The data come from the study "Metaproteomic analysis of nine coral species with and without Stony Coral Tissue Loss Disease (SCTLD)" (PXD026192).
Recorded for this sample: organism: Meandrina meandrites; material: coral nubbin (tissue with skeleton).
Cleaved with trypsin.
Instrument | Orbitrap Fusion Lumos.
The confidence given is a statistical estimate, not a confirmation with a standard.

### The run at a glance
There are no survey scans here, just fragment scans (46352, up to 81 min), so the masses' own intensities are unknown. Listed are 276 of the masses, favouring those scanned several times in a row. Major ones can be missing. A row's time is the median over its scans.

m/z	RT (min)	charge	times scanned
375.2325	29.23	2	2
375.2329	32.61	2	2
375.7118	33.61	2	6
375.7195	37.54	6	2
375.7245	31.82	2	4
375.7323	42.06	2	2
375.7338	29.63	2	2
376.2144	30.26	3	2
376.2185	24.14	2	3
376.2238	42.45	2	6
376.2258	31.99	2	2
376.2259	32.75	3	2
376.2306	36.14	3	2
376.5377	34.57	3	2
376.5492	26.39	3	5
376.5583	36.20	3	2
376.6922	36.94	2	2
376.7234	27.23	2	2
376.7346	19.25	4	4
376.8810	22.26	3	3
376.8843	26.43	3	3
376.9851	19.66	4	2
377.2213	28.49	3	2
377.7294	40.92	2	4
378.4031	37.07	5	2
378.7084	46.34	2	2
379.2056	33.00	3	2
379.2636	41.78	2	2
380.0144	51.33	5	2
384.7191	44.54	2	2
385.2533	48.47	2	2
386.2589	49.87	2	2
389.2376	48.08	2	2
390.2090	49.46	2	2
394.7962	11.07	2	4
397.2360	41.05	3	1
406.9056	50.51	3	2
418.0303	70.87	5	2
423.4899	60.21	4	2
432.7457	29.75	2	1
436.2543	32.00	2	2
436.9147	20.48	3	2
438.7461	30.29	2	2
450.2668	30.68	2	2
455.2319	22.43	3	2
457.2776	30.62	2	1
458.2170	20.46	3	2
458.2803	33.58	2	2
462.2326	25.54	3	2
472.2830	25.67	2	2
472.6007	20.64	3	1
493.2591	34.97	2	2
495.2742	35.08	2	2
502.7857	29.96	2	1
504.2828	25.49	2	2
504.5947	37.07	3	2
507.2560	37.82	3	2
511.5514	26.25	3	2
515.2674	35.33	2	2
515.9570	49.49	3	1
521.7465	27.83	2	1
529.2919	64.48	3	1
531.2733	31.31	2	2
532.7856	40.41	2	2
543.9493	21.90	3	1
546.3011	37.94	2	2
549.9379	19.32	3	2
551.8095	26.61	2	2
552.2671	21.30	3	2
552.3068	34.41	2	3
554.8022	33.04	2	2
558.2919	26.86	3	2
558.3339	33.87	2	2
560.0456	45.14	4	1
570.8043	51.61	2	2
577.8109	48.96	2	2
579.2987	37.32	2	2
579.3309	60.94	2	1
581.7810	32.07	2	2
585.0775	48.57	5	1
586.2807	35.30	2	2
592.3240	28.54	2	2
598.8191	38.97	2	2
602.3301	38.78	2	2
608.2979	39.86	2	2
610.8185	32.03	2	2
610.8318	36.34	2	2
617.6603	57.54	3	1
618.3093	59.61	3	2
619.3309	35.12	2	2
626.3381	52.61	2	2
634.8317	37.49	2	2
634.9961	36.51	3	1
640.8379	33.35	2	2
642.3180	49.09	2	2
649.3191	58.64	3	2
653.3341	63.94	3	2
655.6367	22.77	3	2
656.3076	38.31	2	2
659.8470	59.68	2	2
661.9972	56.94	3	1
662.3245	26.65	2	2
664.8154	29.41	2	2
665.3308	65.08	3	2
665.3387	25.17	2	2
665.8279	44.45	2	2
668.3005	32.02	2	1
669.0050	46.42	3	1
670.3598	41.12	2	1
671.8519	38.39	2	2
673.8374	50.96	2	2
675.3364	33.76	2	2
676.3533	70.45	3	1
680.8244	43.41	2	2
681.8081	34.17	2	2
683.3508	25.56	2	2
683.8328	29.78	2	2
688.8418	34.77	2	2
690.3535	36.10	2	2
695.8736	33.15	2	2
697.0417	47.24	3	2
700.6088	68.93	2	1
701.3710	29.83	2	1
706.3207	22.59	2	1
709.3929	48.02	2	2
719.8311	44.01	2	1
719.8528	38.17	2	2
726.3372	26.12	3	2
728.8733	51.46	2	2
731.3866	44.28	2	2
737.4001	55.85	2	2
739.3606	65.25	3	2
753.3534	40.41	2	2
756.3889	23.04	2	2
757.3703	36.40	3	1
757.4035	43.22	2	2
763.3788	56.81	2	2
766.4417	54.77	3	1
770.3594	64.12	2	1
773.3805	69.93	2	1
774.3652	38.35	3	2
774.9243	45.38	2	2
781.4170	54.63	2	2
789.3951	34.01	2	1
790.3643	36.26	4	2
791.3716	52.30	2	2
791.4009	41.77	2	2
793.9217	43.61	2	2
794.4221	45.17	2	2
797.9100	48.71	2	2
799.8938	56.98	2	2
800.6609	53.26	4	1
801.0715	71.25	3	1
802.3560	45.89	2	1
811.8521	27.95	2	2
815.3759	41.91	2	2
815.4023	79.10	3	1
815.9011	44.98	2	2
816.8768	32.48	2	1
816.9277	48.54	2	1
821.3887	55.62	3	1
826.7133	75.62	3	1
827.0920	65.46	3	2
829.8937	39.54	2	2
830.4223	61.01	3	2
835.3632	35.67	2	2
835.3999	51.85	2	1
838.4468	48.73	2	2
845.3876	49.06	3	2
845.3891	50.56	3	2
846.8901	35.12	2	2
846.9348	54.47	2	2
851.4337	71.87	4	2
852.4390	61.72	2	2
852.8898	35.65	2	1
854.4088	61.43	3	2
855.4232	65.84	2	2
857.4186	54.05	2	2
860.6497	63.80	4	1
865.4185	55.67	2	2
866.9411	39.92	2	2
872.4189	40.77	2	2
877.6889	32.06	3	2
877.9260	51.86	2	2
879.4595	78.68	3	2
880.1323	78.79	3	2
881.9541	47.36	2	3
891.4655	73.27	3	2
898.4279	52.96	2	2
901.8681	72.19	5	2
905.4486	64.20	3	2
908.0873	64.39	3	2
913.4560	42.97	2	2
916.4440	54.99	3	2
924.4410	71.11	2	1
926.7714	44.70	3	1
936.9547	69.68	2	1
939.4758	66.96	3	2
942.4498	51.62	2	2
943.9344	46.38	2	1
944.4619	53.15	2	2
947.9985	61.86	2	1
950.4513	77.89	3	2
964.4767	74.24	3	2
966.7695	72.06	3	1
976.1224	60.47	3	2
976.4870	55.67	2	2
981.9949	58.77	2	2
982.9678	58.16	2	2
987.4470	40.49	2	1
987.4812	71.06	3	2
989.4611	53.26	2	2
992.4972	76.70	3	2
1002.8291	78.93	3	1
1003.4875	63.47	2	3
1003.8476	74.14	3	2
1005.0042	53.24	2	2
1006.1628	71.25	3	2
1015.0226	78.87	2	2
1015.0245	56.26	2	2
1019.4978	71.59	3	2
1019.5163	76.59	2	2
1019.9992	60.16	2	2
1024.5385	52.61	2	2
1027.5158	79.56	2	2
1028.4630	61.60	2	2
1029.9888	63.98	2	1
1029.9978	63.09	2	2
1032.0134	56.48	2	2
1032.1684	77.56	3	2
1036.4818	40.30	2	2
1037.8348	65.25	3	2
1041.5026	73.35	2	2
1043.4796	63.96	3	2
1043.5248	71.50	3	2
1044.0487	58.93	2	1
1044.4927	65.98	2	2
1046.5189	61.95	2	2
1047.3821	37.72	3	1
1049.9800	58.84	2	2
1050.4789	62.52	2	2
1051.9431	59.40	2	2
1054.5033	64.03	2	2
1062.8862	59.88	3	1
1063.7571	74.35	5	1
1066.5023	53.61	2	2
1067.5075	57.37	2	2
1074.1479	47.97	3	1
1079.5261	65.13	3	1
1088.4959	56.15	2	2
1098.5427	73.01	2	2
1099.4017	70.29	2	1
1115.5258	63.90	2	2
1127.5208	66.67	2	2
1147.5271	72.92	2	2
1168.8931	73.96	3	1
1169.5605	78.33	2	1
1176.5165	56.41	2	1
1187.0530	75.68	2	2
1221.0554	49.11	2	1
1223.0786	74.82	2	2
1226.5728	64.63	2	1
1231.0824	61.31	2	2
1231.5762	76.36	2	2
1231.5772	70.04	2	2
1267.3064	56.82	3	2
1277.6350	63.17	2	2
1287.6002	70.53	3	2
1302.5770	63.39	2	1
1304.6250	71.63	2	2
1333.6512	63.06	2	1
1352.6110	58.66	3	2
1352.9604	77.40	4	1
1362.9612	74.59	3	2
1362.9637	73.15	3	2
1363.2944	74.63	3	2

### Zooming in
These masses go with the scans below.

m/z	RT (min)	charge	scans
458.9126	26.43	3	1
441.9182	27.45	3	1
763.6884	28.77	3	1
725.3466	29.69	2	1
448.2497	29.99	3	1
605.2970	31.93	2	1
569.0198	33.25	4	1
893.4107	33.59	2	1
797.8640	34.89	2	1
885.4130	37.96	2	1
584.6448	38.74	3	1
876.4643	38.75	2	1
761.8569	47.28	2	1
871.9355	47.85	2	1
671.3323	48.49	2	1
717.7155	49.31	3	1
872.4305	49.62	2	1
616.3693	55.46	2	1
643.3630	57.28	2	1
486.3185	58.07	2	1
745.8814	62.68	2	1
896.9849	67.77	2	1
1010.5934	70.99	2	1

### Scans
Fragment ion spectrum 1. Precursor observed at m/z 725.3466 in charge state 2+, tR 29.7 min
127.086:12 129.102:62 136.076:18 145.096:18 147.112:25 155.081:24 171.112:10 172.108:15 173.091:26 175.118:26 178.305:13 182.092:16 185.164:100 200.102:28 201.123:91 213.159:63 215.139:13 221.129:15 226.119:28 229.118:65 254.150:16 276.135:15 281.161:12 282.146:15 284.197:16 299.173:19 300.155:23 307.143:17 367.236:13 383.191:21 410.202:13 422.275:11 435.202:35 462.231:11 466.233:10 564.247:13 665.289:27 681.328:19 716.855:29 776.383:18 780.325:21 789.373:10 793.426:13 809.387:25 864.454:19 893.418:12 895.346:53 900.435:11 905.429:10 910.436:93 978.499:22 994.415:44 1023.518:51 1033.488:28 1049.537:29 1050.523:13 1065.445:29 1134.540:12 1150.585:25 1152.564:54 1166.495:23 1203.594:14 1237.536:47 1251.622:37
Matches: {"LVATAVDDTEGAC(cam)K": "99%"}
Fragment assignments: y_1-18 129.102, y_1 147.112, a_2 185.164, b_2 213.159, b_3 284.197, y_2 307.143, b_4-18 367.236, y_4 435.202, y_5 564.247, y_6 665.289, y_7 780.325, y_8 895.346, y_9 994.415, y_10 1065.445, y_11 1166.495, y_12 1237.536

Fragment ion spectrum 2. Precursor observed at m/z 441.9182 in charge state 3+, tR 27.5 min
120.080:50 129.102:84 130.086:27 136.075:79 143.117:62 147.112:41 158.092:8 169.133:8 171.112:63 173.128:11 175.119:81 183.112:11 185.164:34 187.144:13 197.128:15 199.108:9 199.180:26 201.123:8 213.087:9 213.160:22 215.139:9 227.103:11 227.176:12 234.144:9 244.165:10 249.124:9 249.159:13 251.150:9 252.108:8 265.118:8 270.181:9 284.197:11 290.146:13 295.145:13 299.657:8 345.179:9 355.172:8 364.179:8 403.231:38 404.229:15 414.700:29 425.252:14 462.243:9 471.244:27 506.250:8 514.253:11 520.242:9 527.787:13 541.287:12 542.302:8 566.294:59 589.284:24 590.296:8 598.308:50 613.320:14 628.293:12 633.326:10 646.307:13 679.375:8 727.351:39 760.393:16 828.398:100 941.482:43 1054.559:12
Matches: {"VAVLLTEGHQTR": "99%"}
Fragment assignments: a_2 143.117, y_1-17 158.092, b_2 171.112, y_1 175.119, internal VL-28 185.164, internal LT-28 187.144, internal LT-18 197.128, internal LL-28 199.180, internal VL 213.160, internal LT 215.139, internal LL 227.176, b_3 270.181, internal AVL 284.197, y_5(2+) 299.657, y_6-18(2+) 355.172, y_6(2+) 364.179, y_3 404.229, y_7(2+) 414.700, y_8-18(2+) 462.243, y_8(2+) 471.244, y_9(2+) 527.787, y_4 541.287, y_5 598.308, y_6 727.351, y_7 828.398, y_8 941.482, y_9 1054.559

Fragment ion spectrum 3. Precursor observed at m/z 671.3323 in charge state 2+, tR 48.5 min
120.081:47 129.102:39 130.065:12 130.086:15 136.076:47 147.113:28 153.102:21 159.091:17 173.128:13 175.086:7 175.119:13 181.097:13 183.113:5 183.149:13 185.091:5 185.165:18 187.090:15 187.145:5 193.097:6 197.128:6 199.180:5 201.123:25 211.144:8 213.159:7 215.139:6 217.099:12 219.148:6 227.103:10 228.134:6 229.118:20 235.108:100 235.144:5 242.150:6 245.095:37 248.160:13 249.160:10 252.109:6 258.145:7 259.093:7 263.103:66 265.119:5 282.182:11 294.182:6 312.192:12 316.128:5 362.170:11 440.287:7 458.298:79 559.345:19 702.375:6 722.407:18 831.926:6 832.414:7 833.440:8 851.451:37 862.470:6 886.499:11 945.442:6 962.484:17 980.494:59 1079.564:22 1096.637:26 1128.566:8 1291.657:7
Matches: {"DFVEEYTPLTK": "99%"}
Fragment assignments: immonium F 120.081, y_1-18 129.102, y_1-17 130.086, immonium Y 136.076, y_1 147.113, internal PL-28 183.149, internal LT-28 187.145, internal LT-18 197.128, internal VE-28 201.123, internal PL 211.144, internal LT 215.139, internal VE 229.118, a_2 235.108, b_2-18 245.095, y_2 248.160, internal EE 259.093, b_2 263.103, internal YT 265.119, internal TPL-18 294.182, internal TPL 312.192, b_3 362.170, y_4-18 440.287, y_4 458.298, y_5 559.345, y_6 722.407, y_7-18 833.440, y_7 851.451, y_8-18 962.484, y_8 980.494, y_9 1079.564

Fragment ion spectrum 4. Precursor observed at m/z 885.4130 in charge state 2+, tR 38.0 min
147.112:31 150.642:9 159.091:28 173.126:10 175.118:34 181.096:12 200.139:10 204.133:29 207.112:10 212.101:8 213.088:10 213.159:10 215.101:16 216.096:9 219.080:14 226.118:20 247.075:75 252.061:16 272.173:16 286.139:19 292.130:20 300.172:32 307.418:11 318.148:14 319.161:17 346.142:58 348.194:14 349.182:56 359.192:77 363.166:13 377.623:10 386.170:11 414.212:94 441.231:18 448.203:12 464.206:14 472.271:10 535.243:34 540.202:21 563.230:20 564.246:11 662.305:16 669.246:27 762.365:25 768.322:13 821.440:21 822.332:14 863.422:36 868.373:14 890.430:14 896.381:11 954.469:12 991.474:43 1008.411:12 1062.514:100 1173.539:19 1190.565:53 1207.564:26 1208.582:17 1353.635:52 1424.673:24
Matches: {"MDVAYQAQTNIADSSR": "99%"}
Fragment assignments: y_1 175.118, internal DV 215.101, internal TN 216.096, a_2 219.080, b_2 247.075, internal DVA 286.139, internal YQ 292.130, a_3 318.148, b_3 346.142, y_3 349.182, internal AYQ 363.166, y_4 464.206, y_5 535.243, y_7 762.365, y_8 863.422, y_9 991.474, y_10 1062.514, y_11-17 1173.539, y_11 1190.565, y_12 1353.635, y_13 1424.673

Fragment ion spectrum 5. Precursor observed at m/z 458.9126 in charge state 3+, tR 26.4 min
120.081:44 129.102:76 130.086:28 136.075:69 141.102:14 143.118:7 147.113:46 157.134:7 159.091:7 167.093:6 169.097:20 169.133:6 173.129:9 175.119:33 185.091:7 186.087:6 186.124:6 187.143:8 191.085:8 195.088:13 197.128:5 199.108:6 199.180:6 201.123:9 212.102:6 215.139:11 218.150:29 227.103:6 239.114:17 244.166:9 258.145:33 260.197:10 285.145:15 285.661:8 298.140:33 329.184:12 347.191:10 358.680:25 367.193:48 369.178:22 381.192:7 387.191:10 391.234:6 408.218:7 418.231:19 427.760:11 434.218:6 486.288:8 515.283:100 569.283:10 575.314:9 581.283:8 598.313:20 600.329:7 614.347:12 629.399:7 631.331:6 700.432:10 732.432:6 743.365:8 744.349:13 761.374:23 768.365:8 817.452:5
Matches: {"KHANFYVPAEAK": "99%"}
Fragment assignments: immonium F 120.081, y_1-18 129.102, y_1-17 130.086, immonium Y 136.075, internal PA-28 141.102, y_1 147.113, internal PA 169.097, internal VP-28 169.133, internal AN 186.087, internal VP 197.128, y_2-17 201.123, y_2 218.150, y_5(2+) 258.145, internal PAE 298.140, y_3-18 329.184, y_3 347.191, internal PAEA 369.178, b_6(2+) 381.192, y_4 418.231, b_4-17 434.218, y_5 515.283, b_5-17 581.283, b_5 598.313, y_6 614.347, b_6-18 743.365, b_6-17 744.349, b_6 761.374

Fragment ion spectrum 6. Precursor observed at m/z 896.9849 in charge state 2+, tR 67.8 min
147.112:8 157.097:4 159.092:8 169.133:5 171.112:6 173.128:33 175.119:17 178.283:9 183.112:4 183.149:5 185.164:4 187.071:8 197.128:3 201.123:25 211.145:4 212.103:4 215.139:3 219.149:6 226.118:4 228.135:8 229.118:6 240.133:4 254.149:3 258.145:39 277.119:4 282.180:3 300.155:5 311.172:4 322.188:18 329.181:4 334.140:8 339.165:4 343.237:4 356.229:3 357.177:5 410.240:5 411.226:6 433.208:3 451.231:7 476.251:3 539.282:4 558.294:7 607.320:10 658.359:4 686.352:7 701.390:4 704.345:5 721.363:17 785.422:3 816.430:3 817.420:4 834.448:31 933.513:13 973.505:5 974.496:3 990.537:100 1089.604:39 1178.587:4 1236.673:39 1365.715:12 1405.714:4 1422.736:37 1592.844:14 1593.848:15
Matches: {"TVGLGEFVGVLNGVEFR": "99%"}
Fragment assignments: internal VG 157.097, internal GL 171.112, a_2 173.128, y_1 175.119, b_2-18 183.112, internal GE 187.071, b_2 201.123, internal LN 228.135, internal VE 229.118, b_3-18 240.133, b_3 258.145, internal EF 277.119, internal LGE 300.155, y_2 322.188, internal GEF 334.140, internal GLGE 357.177, b_5-18 410.240, internal GEFV 433.208, y_3 451.231, b_6-18 539.282, y_5 607.320, b_7-18 686.352, y_6 721.363, b_8-18 785.422, y_7-18 816.430, y_7-17 817.420, y_7 834.448, y_8 933.513, y_9-17 973.505, y_9 990.537, y_10 1089.604, y_11 1236.673, y_12 1365.715, y_13-17 1405.714, y_13 1422.736, y_15 1592.844, y_15 M+1 1593.848

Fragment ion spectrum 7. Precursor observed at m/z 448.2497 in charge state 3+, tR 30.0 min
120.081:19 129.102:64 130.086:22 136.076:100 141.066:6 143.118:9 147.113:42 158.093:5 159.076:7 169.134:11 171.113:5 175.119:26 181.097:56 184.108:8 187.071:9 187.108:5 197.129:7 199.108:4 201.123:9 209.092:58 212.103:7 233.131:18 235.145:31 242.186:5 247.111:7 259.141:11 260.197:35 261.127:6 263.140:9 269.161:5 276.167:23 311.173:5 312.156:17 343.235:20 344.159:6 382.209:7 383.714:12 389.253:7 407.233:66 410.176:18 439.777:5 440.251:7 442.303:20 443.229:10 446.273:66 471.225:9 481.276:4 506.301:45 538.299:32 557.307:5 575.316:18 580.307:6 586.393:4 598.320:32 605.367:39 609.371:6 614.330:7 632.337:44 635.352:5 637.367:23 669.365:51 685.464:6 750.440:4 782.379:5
Matches: {"GTKPVDLGEGITR": "99%"}
Fragment assignments: b_2-18 141.066, y_1-17 158.093, b_2 159.076, y_1 175.119, y_2-17 259.141, b_3-18 269.161, y_2 276.167, internal PVD 312.156, y_3 389.253, internal KPVD 440.251, y_4 446.273, y_5-18 557.307, y_5 575.316, b_6-18 580.307, b_6 598.320, y_6-18 614.330, y_6 632.337

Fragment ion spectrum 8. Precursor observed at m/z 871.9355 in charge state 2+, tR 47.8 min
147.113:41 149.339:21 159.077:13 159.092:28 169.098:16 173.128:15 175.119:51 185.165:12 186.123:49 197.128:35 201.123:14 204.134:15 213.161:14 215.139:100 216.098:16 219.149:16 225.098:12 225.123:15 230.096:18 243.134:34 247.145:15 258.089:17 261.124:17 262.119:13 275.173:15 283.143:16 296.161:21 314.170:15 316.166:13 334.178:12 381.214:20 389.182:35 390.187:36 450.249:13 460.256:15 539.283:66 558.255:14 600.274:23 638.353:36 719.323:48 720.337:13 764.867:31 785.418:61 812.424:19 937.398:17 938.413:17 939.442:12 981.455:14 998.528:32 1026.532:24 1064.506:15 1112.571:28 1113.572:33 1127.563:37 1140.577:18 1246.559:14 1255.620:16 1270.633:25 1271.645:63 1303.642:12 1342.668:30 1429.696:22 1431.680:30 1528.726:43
Matches: {"EIASSQENVFVSASFK": "99%"}
Fragment assignments: y_1 147.113, a_2 215.139, b_2-18 225.123, b_2 243.134, b_3-18 296.161, b_3 314.170, internal FVS-18 316.166, internal FVS 334.178, y_3 381.214, internal NVFV 460.256, y_5 539.283, y_6 638.353, y_7 785.418, y_9 998.528, y_10 1127.563, y_11 1255.620, y_12 1342.668, y_13 1429.696, b_14-18 1431.680

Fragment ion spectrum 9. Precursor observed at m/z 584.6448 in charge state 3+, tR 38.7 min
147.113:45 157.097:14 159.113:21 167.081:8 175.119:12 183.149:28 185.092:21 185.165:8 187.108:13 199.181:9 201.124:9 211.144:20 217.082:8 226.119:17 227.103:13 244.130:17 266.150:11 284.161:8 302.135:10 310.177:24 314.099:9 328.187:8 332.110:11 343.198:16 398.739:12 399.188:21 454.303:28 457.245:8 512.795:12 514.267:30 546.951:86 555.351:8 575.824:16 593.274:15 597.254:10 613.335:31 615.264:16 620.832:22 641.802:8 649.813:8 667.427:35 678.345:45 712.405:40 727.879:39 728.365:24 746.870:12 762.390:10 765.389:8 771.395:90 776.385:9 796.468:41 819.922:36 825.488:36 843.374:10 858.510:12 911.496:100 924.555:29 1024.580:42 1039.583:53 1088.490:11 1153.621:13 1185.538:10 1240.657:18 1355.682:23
Matches: unknown

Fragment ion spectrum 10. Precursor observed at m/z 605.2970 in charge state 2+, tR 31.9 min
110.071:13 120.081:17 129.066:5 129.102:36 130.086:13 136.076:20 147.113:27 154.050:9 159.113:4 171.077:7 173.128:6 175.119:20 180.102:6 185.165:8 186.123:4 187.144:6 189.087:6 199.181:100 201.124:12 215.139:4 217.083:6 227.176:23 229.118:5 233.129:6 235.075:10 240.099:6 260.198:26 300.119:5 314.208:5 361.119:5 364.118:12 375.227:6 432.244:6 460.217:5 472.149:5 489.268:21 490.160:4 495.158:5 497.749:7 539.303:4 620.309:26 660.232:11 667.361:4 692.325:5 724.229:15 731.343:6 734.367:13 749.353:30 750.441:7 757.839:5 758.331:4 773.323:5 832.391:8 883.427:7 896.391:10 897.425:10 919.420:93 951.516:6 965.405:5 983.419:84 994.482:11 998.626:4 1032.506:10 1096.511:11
Matches: {"IISM(ox)EMGGDIK": "99%"}
Fragment assignments: y_1-18 129.102, y_1-17 130.086, y_1 147.113, internal IS-28 173.128, a_2 199.181, internal IS 201.124, b_2 227.176, internal DI 229.118, internal SM(ox) 235.075, y_2 260.198, b_3 314.208, internal MGGD 361.119, internal SM(ox)E 364.118, y_3 375.227, y_4 432.244, y_5 489.268, internal SM(ox)EM 495.158, y_6 620.309, y_7-18 731.343, y_7 749.353, y_8-64 832.391, y_8 896.391, y_9-64 919.420, y_9-18 965.405, y_9 983.419, y_10-64 1032.506, y_10 1096.511

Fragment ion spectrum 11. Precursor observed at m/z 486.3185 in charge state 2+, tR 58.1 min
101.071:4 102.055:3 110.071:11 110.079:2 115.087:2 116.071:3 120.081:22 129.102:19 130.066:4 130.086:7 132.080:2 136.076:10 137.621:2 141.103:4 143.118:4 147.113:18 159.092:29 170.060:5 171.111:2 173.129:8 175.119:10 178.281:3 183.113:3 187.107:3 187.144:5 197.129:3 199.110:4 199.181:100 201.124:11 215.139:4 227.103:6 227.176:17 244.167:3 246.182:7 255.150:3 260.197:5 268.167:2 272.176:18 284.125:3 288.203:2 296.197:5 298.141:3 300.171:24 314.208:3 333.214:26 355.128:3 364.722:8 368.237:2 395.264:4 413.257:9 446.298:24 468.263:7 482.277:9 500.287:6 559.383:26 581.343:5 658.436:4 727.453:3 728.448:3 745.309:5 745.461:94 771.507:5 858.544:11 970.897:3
Matches: {"LLWLLSVK": "99%"}
Fragment assignments: y_1-18 129.102, y_1-17 130.086, y_1 147.113, immonium W 159.092, internal LS-28 173.129, internal LS-18 183.113, internal SV 187.107, a_2 199.181, internal LS 201.124, y_4-17(2+) 215.139, b_2 227.176, y_2 246.182, internal LW-28 272.176, internal LLS-18 296.197, internal LW 300.171, internal LLS 314.208, y_3 333.214, y_6-17(2+) 364.722, b_3 413.257, y_4 446.298, internal WLLS 500.287, y_5 559.383, y_6-18 727.453, y_6 745.461, y_7 858.544

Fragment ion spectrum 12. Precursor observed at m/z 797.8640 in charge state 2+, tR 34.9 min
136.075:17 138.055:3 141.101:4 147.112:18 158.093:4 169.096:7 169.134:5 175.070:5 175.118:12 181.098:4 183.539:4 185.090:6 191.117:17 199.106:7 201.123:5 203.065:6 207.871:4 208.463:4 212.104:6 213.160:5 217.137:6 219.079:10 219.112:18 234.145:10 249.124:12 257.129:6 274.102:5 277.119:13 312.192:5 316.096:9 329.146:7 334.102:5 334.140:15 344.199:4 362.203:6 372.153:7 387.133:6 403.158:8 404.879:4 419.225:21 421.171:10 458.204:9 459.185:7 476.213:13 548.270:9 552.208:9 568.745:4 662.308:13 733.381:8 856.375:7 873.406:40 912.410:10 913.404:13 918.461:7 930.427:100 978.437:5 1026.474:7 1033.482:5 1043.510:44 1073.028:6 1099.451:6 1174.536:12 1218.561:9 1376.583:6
Matches: {"FADSMLGPNNEGQSK": "99%"}
Fragment assignments: y_1 147.112, internal DS-28 175.070, a_2 191.117, internal DS 203.065, internal PN 212.104, internal SM 219.079, b_2 219.112, y_2 234.145, internal ADS 274.102, b_3 334.140, y_3 362.203, b_4-18 403.158, y_4 419.225, b_4 421.171, y_5 548.270, b_5 552.208, y_6 662.308, y_8-17 856.375, y_8 873.406, y_9-18 912.410, y_9-17 913.404, y_9 930.427, y_10-17 1026.474, y_10 1043.510

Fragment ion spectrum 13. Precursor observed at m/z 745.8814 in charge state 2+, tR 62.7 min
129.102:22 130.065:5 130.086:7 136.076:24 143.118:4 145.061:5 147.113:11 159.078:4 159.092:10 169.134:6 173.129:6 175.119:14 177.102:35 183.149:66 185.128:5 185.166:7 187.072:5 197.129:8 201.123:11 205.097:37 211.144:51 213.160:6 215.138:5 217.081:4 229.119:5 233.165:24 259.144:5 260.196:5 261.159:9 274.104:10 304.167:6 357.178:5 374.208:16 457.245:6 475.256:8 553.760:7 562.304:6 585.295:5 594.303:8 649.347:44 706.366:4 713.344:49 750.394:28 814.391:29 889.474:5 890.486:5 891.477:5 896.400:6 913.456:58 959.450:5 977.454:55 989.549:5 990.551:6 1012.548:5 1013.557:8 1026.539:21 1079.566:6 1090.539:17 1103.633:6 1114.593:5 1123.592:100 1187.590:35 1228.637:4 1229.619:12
Matches: {"GFVPLYTPFFM(ox)R": "99%"}
Fragment assignments: immonium Y 136.076, y_1 175.119, a_2 177.102, b_2 205.097, b_3 304.167, internal PLY 374.208, internal PLYT 475.256, y_9-64(2+) 562.304, y_9-18(2+) 585.295, y_9(2+) 594.303, y_5-64 649.347, y_5 713.344, y_6-64 750.394, y_6 814.391, y_7-64 913.456, y_7-18 959.450, y_7 977.454, y_8-64 1026.539, y_8 1090.539, y_9-64 1123.592, y_9 1187.590

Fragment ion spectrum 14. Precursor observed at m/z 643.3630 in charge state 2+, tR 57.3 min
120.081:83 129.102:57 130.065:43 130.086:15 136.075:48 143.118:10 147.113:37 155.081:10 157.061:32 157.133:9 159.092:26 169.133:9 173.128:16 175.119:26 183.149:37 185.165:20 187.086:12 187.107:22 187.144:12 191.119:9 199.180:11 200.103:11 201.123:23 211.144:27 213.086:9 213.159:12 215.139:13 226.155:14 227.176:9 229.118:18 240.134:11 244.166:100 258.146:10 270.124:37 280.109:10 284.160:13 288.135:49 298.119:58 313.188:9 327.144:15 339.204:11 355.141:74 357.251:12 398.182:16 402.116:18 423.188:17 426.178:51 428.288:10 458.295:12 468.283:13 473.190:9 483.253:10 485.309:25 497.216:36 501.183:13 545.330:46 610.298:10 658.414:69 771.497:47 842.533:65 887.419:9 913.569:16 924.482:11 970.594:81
Matches: {"EWGAALLSTLPK": "99%"}
Fragment assignments: y_1-18 129.102, y_1-17 130.086, y_1 147.113, immonium W 159.092, internal LS-28 173.128, internal LP-28 183.149, internal TL-28 187.144, internal LL-28 199.180, internal GAA 200.103, internal LS 201.123, internal LP 211.144, internal TL 215.139, y_2-18 226.155, internal LL 227.176, y_2 244.166, a_2 288.135, b_2-18 298.119, internal GAAL 313.188, b_3-18 355.141, y_3 357.251, b_4-18 426.178, y_4 458.295, b_5-18 497.216, y_5 545.330, b_6-18 610.298, y_6 658.414, y_7 771.497, y_8 842.533, y_9 913.569, y_10 970.594

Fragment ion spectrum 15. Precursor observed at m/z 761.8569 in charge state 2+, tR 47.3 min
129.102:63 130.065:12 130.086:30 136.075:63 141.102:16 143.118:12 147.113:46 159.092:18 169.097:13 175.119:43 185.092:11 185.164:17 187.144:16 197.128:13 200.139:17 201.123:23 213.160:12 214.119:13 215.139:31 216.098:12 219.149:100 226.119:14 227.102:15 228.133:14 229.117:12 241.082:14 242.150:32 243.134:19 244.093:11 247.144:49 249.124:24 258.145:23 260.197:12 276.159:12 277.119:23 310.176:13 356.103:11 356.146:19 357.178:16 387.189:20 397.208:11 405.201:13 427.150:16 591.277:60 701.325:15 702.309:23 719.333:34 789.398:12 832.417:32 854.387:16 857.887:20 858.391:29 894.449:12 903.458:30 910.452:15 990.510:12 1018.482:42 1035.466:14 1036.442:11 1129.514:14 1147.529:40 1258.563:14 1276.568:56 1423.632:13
Matches: {"VFEEDALQWEEK": "99%"}
Fragment assignments: y_1-18 129.102, y_1-17 130.086, y_1 147.113, immonium W 159.092, a_2 219.149, internal LQ 242.150, b_2 247.144, internal FE-28 249.124, y_2-18 258.145, y_2 276.159, internal FE 277.119, y_3-18 387.189, y_3 405.201, y_4 591.277, y_5-18 701.325, y_5-17 702.309, y_5 719.333, y_6 832.417, y_7 903.458, y_8 1018.482, y_9-18 1129.514, y_9 1147.529, y_10-18 1258.563, y_10 1276.568, y_11 1423.632

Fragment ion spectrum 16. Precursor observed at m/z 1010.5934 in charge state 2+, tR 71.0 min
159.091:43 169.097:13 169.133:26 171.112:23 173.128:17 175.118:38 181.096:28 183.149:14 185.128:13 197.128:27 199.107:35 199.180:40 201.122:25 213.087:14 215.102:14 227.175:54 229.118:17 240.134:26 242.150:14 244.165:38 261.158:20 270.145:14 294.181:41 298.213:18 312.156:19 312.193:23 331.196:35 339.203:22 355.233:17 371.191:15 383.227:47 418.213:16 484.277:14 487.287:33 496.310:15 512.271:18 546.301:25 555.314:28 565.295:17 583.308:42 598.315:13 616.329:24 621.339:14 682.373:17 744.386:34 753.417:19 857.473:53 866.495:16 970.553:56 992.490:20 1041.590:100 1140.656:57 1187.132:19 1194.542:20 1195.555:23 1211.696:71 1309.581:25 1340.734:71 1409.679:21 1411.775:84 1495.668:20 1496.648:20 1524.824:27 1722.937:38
Matches: {"ILAPTLAEAVALLQEGVSPK": "99%"}
Fragment assignments: internal AP 169.097, internal AV 171.112, internal PT-18 181.096, internal LA 185.128, internal PT 199.107, a_2 199.180, b_2 227.175, internal LQ 242.150, y_2 244.165, internal APT 270.145, internal PTL-18 294.181, b_3 298.213, internal PTL 312.193, y_3 331.196, internal LLQ 355.233, internal LQE 371.191, internal LAPT 383.227, internal LLQE 484.277, y_5 487.287, b_5 496.310, internal PTLAE 512.271, internal PTLAEA 583.308, y_6-18 598.315, y_6 616.329, y_7 744.386, y_8 857.473, y_9 970.553, y_10 1041.590, y_11 1140.656, y_12 1211.696, y_13 1340.734, y_14 1411.775

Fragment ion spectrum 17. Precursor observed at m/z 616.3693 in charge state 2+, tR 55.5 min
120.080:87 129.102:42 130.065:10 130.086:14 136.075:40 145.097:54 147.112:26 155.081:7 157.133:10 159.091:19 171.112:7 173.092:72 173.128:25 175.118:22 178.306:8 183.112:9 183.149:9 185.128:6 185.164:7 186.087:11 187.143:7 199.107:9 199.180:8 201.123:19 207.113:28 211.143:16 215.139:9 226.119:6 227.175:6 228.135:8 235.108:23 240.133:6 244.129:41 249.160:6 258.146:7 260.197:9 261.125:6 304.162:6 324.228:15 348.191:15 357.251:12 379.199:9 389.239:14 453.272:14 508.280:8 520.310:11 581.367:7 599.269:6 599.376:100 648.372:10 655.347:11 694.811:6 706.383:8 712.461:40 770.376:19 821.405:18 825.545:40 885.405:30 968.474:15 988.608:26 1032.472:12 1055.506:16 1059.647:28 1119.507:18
Matches: {"TAAYLIPLLEK": "99%"}
Fragment assignments: y_1-18 129.102, y_1-17 130.086, immonium Y 136.075, a_2 145.097, y_1 147.112, b_2-18 155.081, b_2 173.092, internal IP-28 183.149, internal LI-28 199.180, internal AY-28 207.113, internal IP 211.143, b_3-18 226.119, internal LI 227.175, internal AY 235.108, b_3 244.129, y_2-18 258.146, internal LIP 324.228, internal AYL 348.191, y_3 389.239, internal PLLE 453.272, y_5-18 581.367, y_5 599.376, y_6 712.461, y_7 825.545, y_8 988.608, y_9 1059.647

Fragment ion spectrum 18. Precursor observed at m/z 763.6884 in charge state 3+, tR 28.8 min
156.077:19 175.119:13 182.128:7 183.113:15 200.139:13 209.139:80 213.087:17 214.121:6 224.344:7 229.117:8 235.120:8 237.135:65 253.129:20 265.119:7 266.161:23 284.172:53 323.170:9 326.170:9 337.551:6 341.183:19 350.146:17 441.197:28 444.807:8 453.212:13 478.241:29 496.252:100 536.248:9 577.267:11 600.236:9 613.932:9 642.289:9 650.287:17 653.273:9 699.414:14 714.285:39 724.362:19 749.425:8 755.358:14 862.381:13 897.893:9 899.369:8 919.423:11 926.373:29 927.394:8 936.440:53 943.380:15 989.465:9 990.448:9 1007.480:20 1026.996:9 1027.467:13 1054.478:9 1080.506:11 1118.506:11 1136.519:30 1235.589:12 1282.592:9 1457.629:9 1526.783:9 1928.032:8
Matches: {"HVTDM(ox)NPDKVEAPDLDPDHK": "99%"}
Fragment assignments: a_2 209.139, internal PD 213.087, internal VE 229.117, b_2 237.135, y_2-18 266.161, y_2 284.172, internal PDL 326.170, internal PDK 341.183, internal PDH 350.146, internal PDLD 441.197, b_4 453.212, y_4-18 478.241, y_4 496.252, b_5-64 536.248, b_10(2+) 577.267, b_5 600.236, b_6-64 650.287, internal PDLDPD 653.273, b_6 714.285, y_6 724.362, y_8-17 919.423, b_8 926.373, y_8 936.440, y_9-18 989.465, y_9-17 990.448, y_9 1007.480, b_9 1054.478, y_10-18 1118.506, y_10 1136.519, y_11 1235.589, b_11 1282.592

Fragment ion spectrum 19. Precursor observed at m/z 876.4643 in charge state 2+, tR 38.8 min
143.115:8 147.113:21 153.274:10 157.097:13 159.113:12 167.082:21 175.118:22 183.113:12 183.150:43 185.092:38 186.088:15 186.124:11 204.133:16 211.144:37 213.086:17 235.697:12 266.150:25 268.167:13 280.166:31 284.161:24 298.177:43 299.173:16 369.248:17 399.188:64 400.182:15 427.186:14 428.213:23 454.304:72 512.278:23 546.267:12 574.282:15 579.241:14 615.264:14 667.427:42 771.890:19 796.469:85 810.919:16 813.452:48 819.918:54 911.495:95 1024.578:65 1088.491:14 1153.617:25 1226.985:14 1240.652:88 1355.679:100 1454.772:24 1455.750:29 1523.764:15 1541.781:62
Matches: {"LPSVDSEVD(me)EGRPPIK": "25%", "LPSVDSE(me)VDEGRPPIK": "20%"}
The peaks do not settle the modification site.
Fragment assignments, taking the likeliest candidate: y_1 147.113, internal PS-28 157.097, internal PS-18 167.082, a_2 183.150, internal PS 185.092, b_2 211.144, internal PSV-18 266.150, b_3-18 280.166, internal PSV 284.161, b_3 298.177, internal PSVD 399.188, y_4 454.304, b_5 512.278, internal PSVDSE 615.264, y_6 667.427, y_7 796.469, y_15-18(2+) 810.919, y_15(2+) 819.918, y_9 1024.578, y_10 1153.617, y_11 1240.652, y_12 1355.679, y_14-18 1523.764, y_14 1541.781

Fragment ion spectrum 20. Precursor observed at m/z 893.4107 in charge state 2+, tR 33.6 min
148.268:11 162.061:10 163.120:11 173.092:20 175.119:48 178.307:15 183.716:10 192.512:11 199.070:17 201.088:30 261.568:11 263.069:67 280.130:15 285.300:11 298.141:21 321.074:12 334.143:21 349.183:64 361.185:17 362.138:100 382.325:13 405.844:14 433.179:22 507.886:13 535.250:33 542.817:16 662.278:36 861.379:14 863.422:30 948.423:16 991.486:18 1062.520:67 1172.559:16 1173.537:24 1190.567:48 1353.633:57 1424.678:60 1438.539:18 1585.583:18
Relative to scan 4, this peptide measures about 16.00 Da heavier. Recurring here: that scan's y_3, y_5, y_8, y_9, y_10, y_11, y_12 and y_13. Moved by the same mass: that scan's b_2 to 263.069, b_3 to 362.138.
Matches: {"M(ox)DVAYQAQTNIADSSR": "99%"}
Fragment assignments: y_1 175.119, b_2-64 199.070, b_2 263.069, b_3-64 298.141, a_3 334.143, y_3 349.183, b_3 362.138, b_4 433.179, y_5 535.250, y_8 863.422, y_9 991.486, y_10 1062.520, y_11-18 1172.559, y_11-17 1173.537, y_11 1190.567, y_12 1353.633, y_13 1424.678

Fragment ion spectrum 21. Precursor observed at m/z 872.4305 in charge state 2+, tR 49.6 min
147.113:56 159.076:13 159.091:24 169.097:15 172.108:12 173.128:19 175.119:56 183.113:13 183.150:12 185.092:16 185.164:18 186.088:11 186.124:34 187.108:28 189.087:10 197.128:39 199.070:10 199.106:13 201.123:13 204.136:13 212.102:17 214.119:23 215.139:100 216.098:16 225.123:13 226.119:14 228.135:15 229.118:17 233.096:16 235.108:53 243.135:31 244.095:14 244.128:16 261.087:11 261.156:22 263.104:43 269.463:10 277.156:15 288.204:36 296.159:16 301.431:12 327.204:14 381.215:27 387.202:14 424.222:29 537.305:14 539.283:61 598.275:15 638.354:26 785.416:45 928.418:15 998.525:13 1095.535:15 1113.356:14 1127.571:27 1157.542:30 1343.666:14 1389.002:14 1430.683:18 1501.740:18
Against scan 8, the neutral mass is about 0.99 Da heavier. Recurring here: scan 8's b_2, y_1, y_3, y_5, y_6, y_7, y_9 and y_10. Shifted by that mass: that scan's y_12 to 1343.666, y_13 to 1430.683.
Matches: {"EIASSQ(deam)ENVFVSASFK": "95%"}
Fragment assignments: y_1 147.113, a_2 215.139, b_2-18 225.123, b_2 243.135, y_2-17 277.156, b_3-18 296.159, y_3 381.215, y_5 539.283, y_6 638.354, y_7 785.416, y_9 998.525, y_10 1127.571, y_12 1343.666, y_13 1430.683, y_14 1501.740

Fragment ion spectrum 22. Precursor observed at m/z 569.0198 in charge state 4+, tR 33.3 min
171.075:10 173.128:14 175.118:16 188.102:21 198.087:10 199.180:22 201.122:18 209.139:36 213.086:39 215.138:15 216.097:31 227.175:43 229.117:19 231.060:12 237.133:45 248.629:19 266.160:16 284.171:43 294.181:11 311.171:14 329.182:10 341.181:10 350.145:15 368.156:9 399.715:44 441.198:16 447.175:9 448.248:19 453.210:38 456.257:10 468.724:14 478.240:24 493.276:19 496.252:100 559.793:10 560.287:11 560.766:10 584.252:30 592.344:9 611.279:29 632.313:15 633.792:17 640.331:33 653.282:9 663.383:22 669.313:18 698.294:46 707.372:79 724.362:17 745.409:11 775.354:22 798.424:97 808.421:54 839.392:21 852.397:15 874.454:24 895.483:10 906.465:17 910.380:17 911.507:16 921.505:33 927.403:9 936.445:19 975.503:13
Compared with scan 18, this peptide measures about 15.99 Da lighter. The peaks in common include scan 18's b_2, b_4, y_2, y_4, y_6 and y_8. Moved by the same mass: that scan's b_5 to 584.252, b_6 to 698.294, b_8 to 910.380.
Matches: {"HVTDMNPDKVEAPDLDPDHK": "99%"}
Fragment assignments: a_2 209.139, b_2 237.133, y_4(2+) 248.629, y_2-18 266.160, y_2 284.171, internal PDK 341.181, internal PDH 350.145, internal PDLD 441.198, b_8-17(2+) 447.175, b_4 453.210, y_8(2+) 468.724, y_4-18 478.240, y_4 496.252, b_5 584.252, y_5 611.279, b_11(2+) 633.792, internal PDKVEA 640.331, internal PDLDPD 653.282, b_12(2+) 669.313, b_6 698.294, y_6 724.362, b_14(2+) 775.354, y_7 839.392, b_8 910.380, y_8 936.445

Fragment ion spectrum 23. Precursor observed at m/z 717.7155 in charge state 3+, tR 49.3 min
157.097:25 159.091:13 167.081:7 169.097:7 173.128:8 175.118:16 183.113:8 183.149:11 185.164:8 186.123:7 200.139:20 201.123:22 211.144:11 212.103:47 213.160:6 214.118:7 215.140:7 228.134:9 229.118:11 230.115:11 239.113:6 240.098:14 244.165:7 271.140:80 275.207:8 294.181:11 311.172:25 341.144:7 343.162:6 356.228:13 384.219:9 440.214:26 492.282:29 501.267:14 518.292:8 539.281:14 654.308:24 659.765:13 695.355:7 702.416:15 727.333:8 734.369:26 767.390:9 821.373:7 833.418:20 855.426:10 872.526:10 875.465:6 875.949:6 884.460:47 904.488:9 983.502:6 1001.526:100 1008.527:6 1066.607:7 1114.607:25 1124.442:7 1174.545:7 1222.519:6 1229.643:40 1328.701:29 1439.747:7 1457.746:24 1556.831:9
Matches: {"GVNLPNVEVDLPAVSEQDKK": "99%"}
Fragment assignments: b_2 157.097, internal PA 169.097, internal LP-28 183.149, internal VN-28 186.123, internal NL-28 200.139, internal VE-28 201.123, internal LP 211.144, internal PN 212.103, internal VN 214.118, internal NL 228.134, internal VE 229.118, b_3 271.140, y_2 275.207, internal PNV 311.172, internal NVE 343.162, a_4 356.228, b_4 384.219, internal PNVE 440.214, y_9(2+) 501.267, y_4 518.292, internal PNVEV 539.281, internal PNVEVD 654.308, y_6 734.369, y_16-18(2+) 875.465, y_16-17(2+) 875.949, y_16(2+) 884.460, y_9-18 983.502, y_9 1001.526, y_10 1114.607, y_11 1229.643, y_12 1328.701, y_13-18 1439.747, y_13 1457.746, y_14 1556.831

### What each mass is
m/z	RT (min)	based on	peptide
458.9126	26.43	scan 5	KHANFYVPAEAK
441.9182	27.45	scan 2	VAVLLTEGHQTR
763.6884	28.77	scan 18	HVTDM(ox)NPDKVEAPDLDPDHK
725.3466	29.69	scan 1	LVATAVDDTEGAC(cam)K
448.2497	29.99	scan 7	GTKPVDLGEGITR
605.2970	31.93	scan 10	IISM(ox)EMGGDIK
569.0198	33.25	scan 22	HVTDMNPDKVEAPDLDPDHK
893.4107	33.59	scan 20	M(ox)DVAYQAQTNIADSSR
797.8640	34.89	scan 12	FADSMLGPNNEGQSK
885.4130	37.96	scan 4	MDVAYQAQTNIADSSR
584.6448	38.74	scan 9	no label
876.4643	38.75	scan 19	LPSVDSEVD(me)EGRPPIK (only a guess)
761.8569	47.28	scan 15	VFEEDALQWEEK
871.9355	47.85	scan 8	EIASSQENVFVSASFK
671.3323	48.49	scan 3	DFVEEYTPLTK
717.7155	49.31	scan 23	GVNLPNVEVDLPAVSEQDKK
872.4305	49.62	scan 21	EIASSQ(deam)ENVFVSASFK
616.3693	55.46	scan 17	TAAYLIPLLEK
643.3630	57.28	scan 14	EWGAALLSTLPK
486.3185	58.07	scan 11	LLWLLSVK
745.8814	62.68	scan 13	GFVPLYTPFFM(ox)R
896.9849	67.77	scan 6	TVGLGEFVGVLNGVEFR
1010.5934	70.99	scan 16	ILAPTLAEAVALLQEGVSPK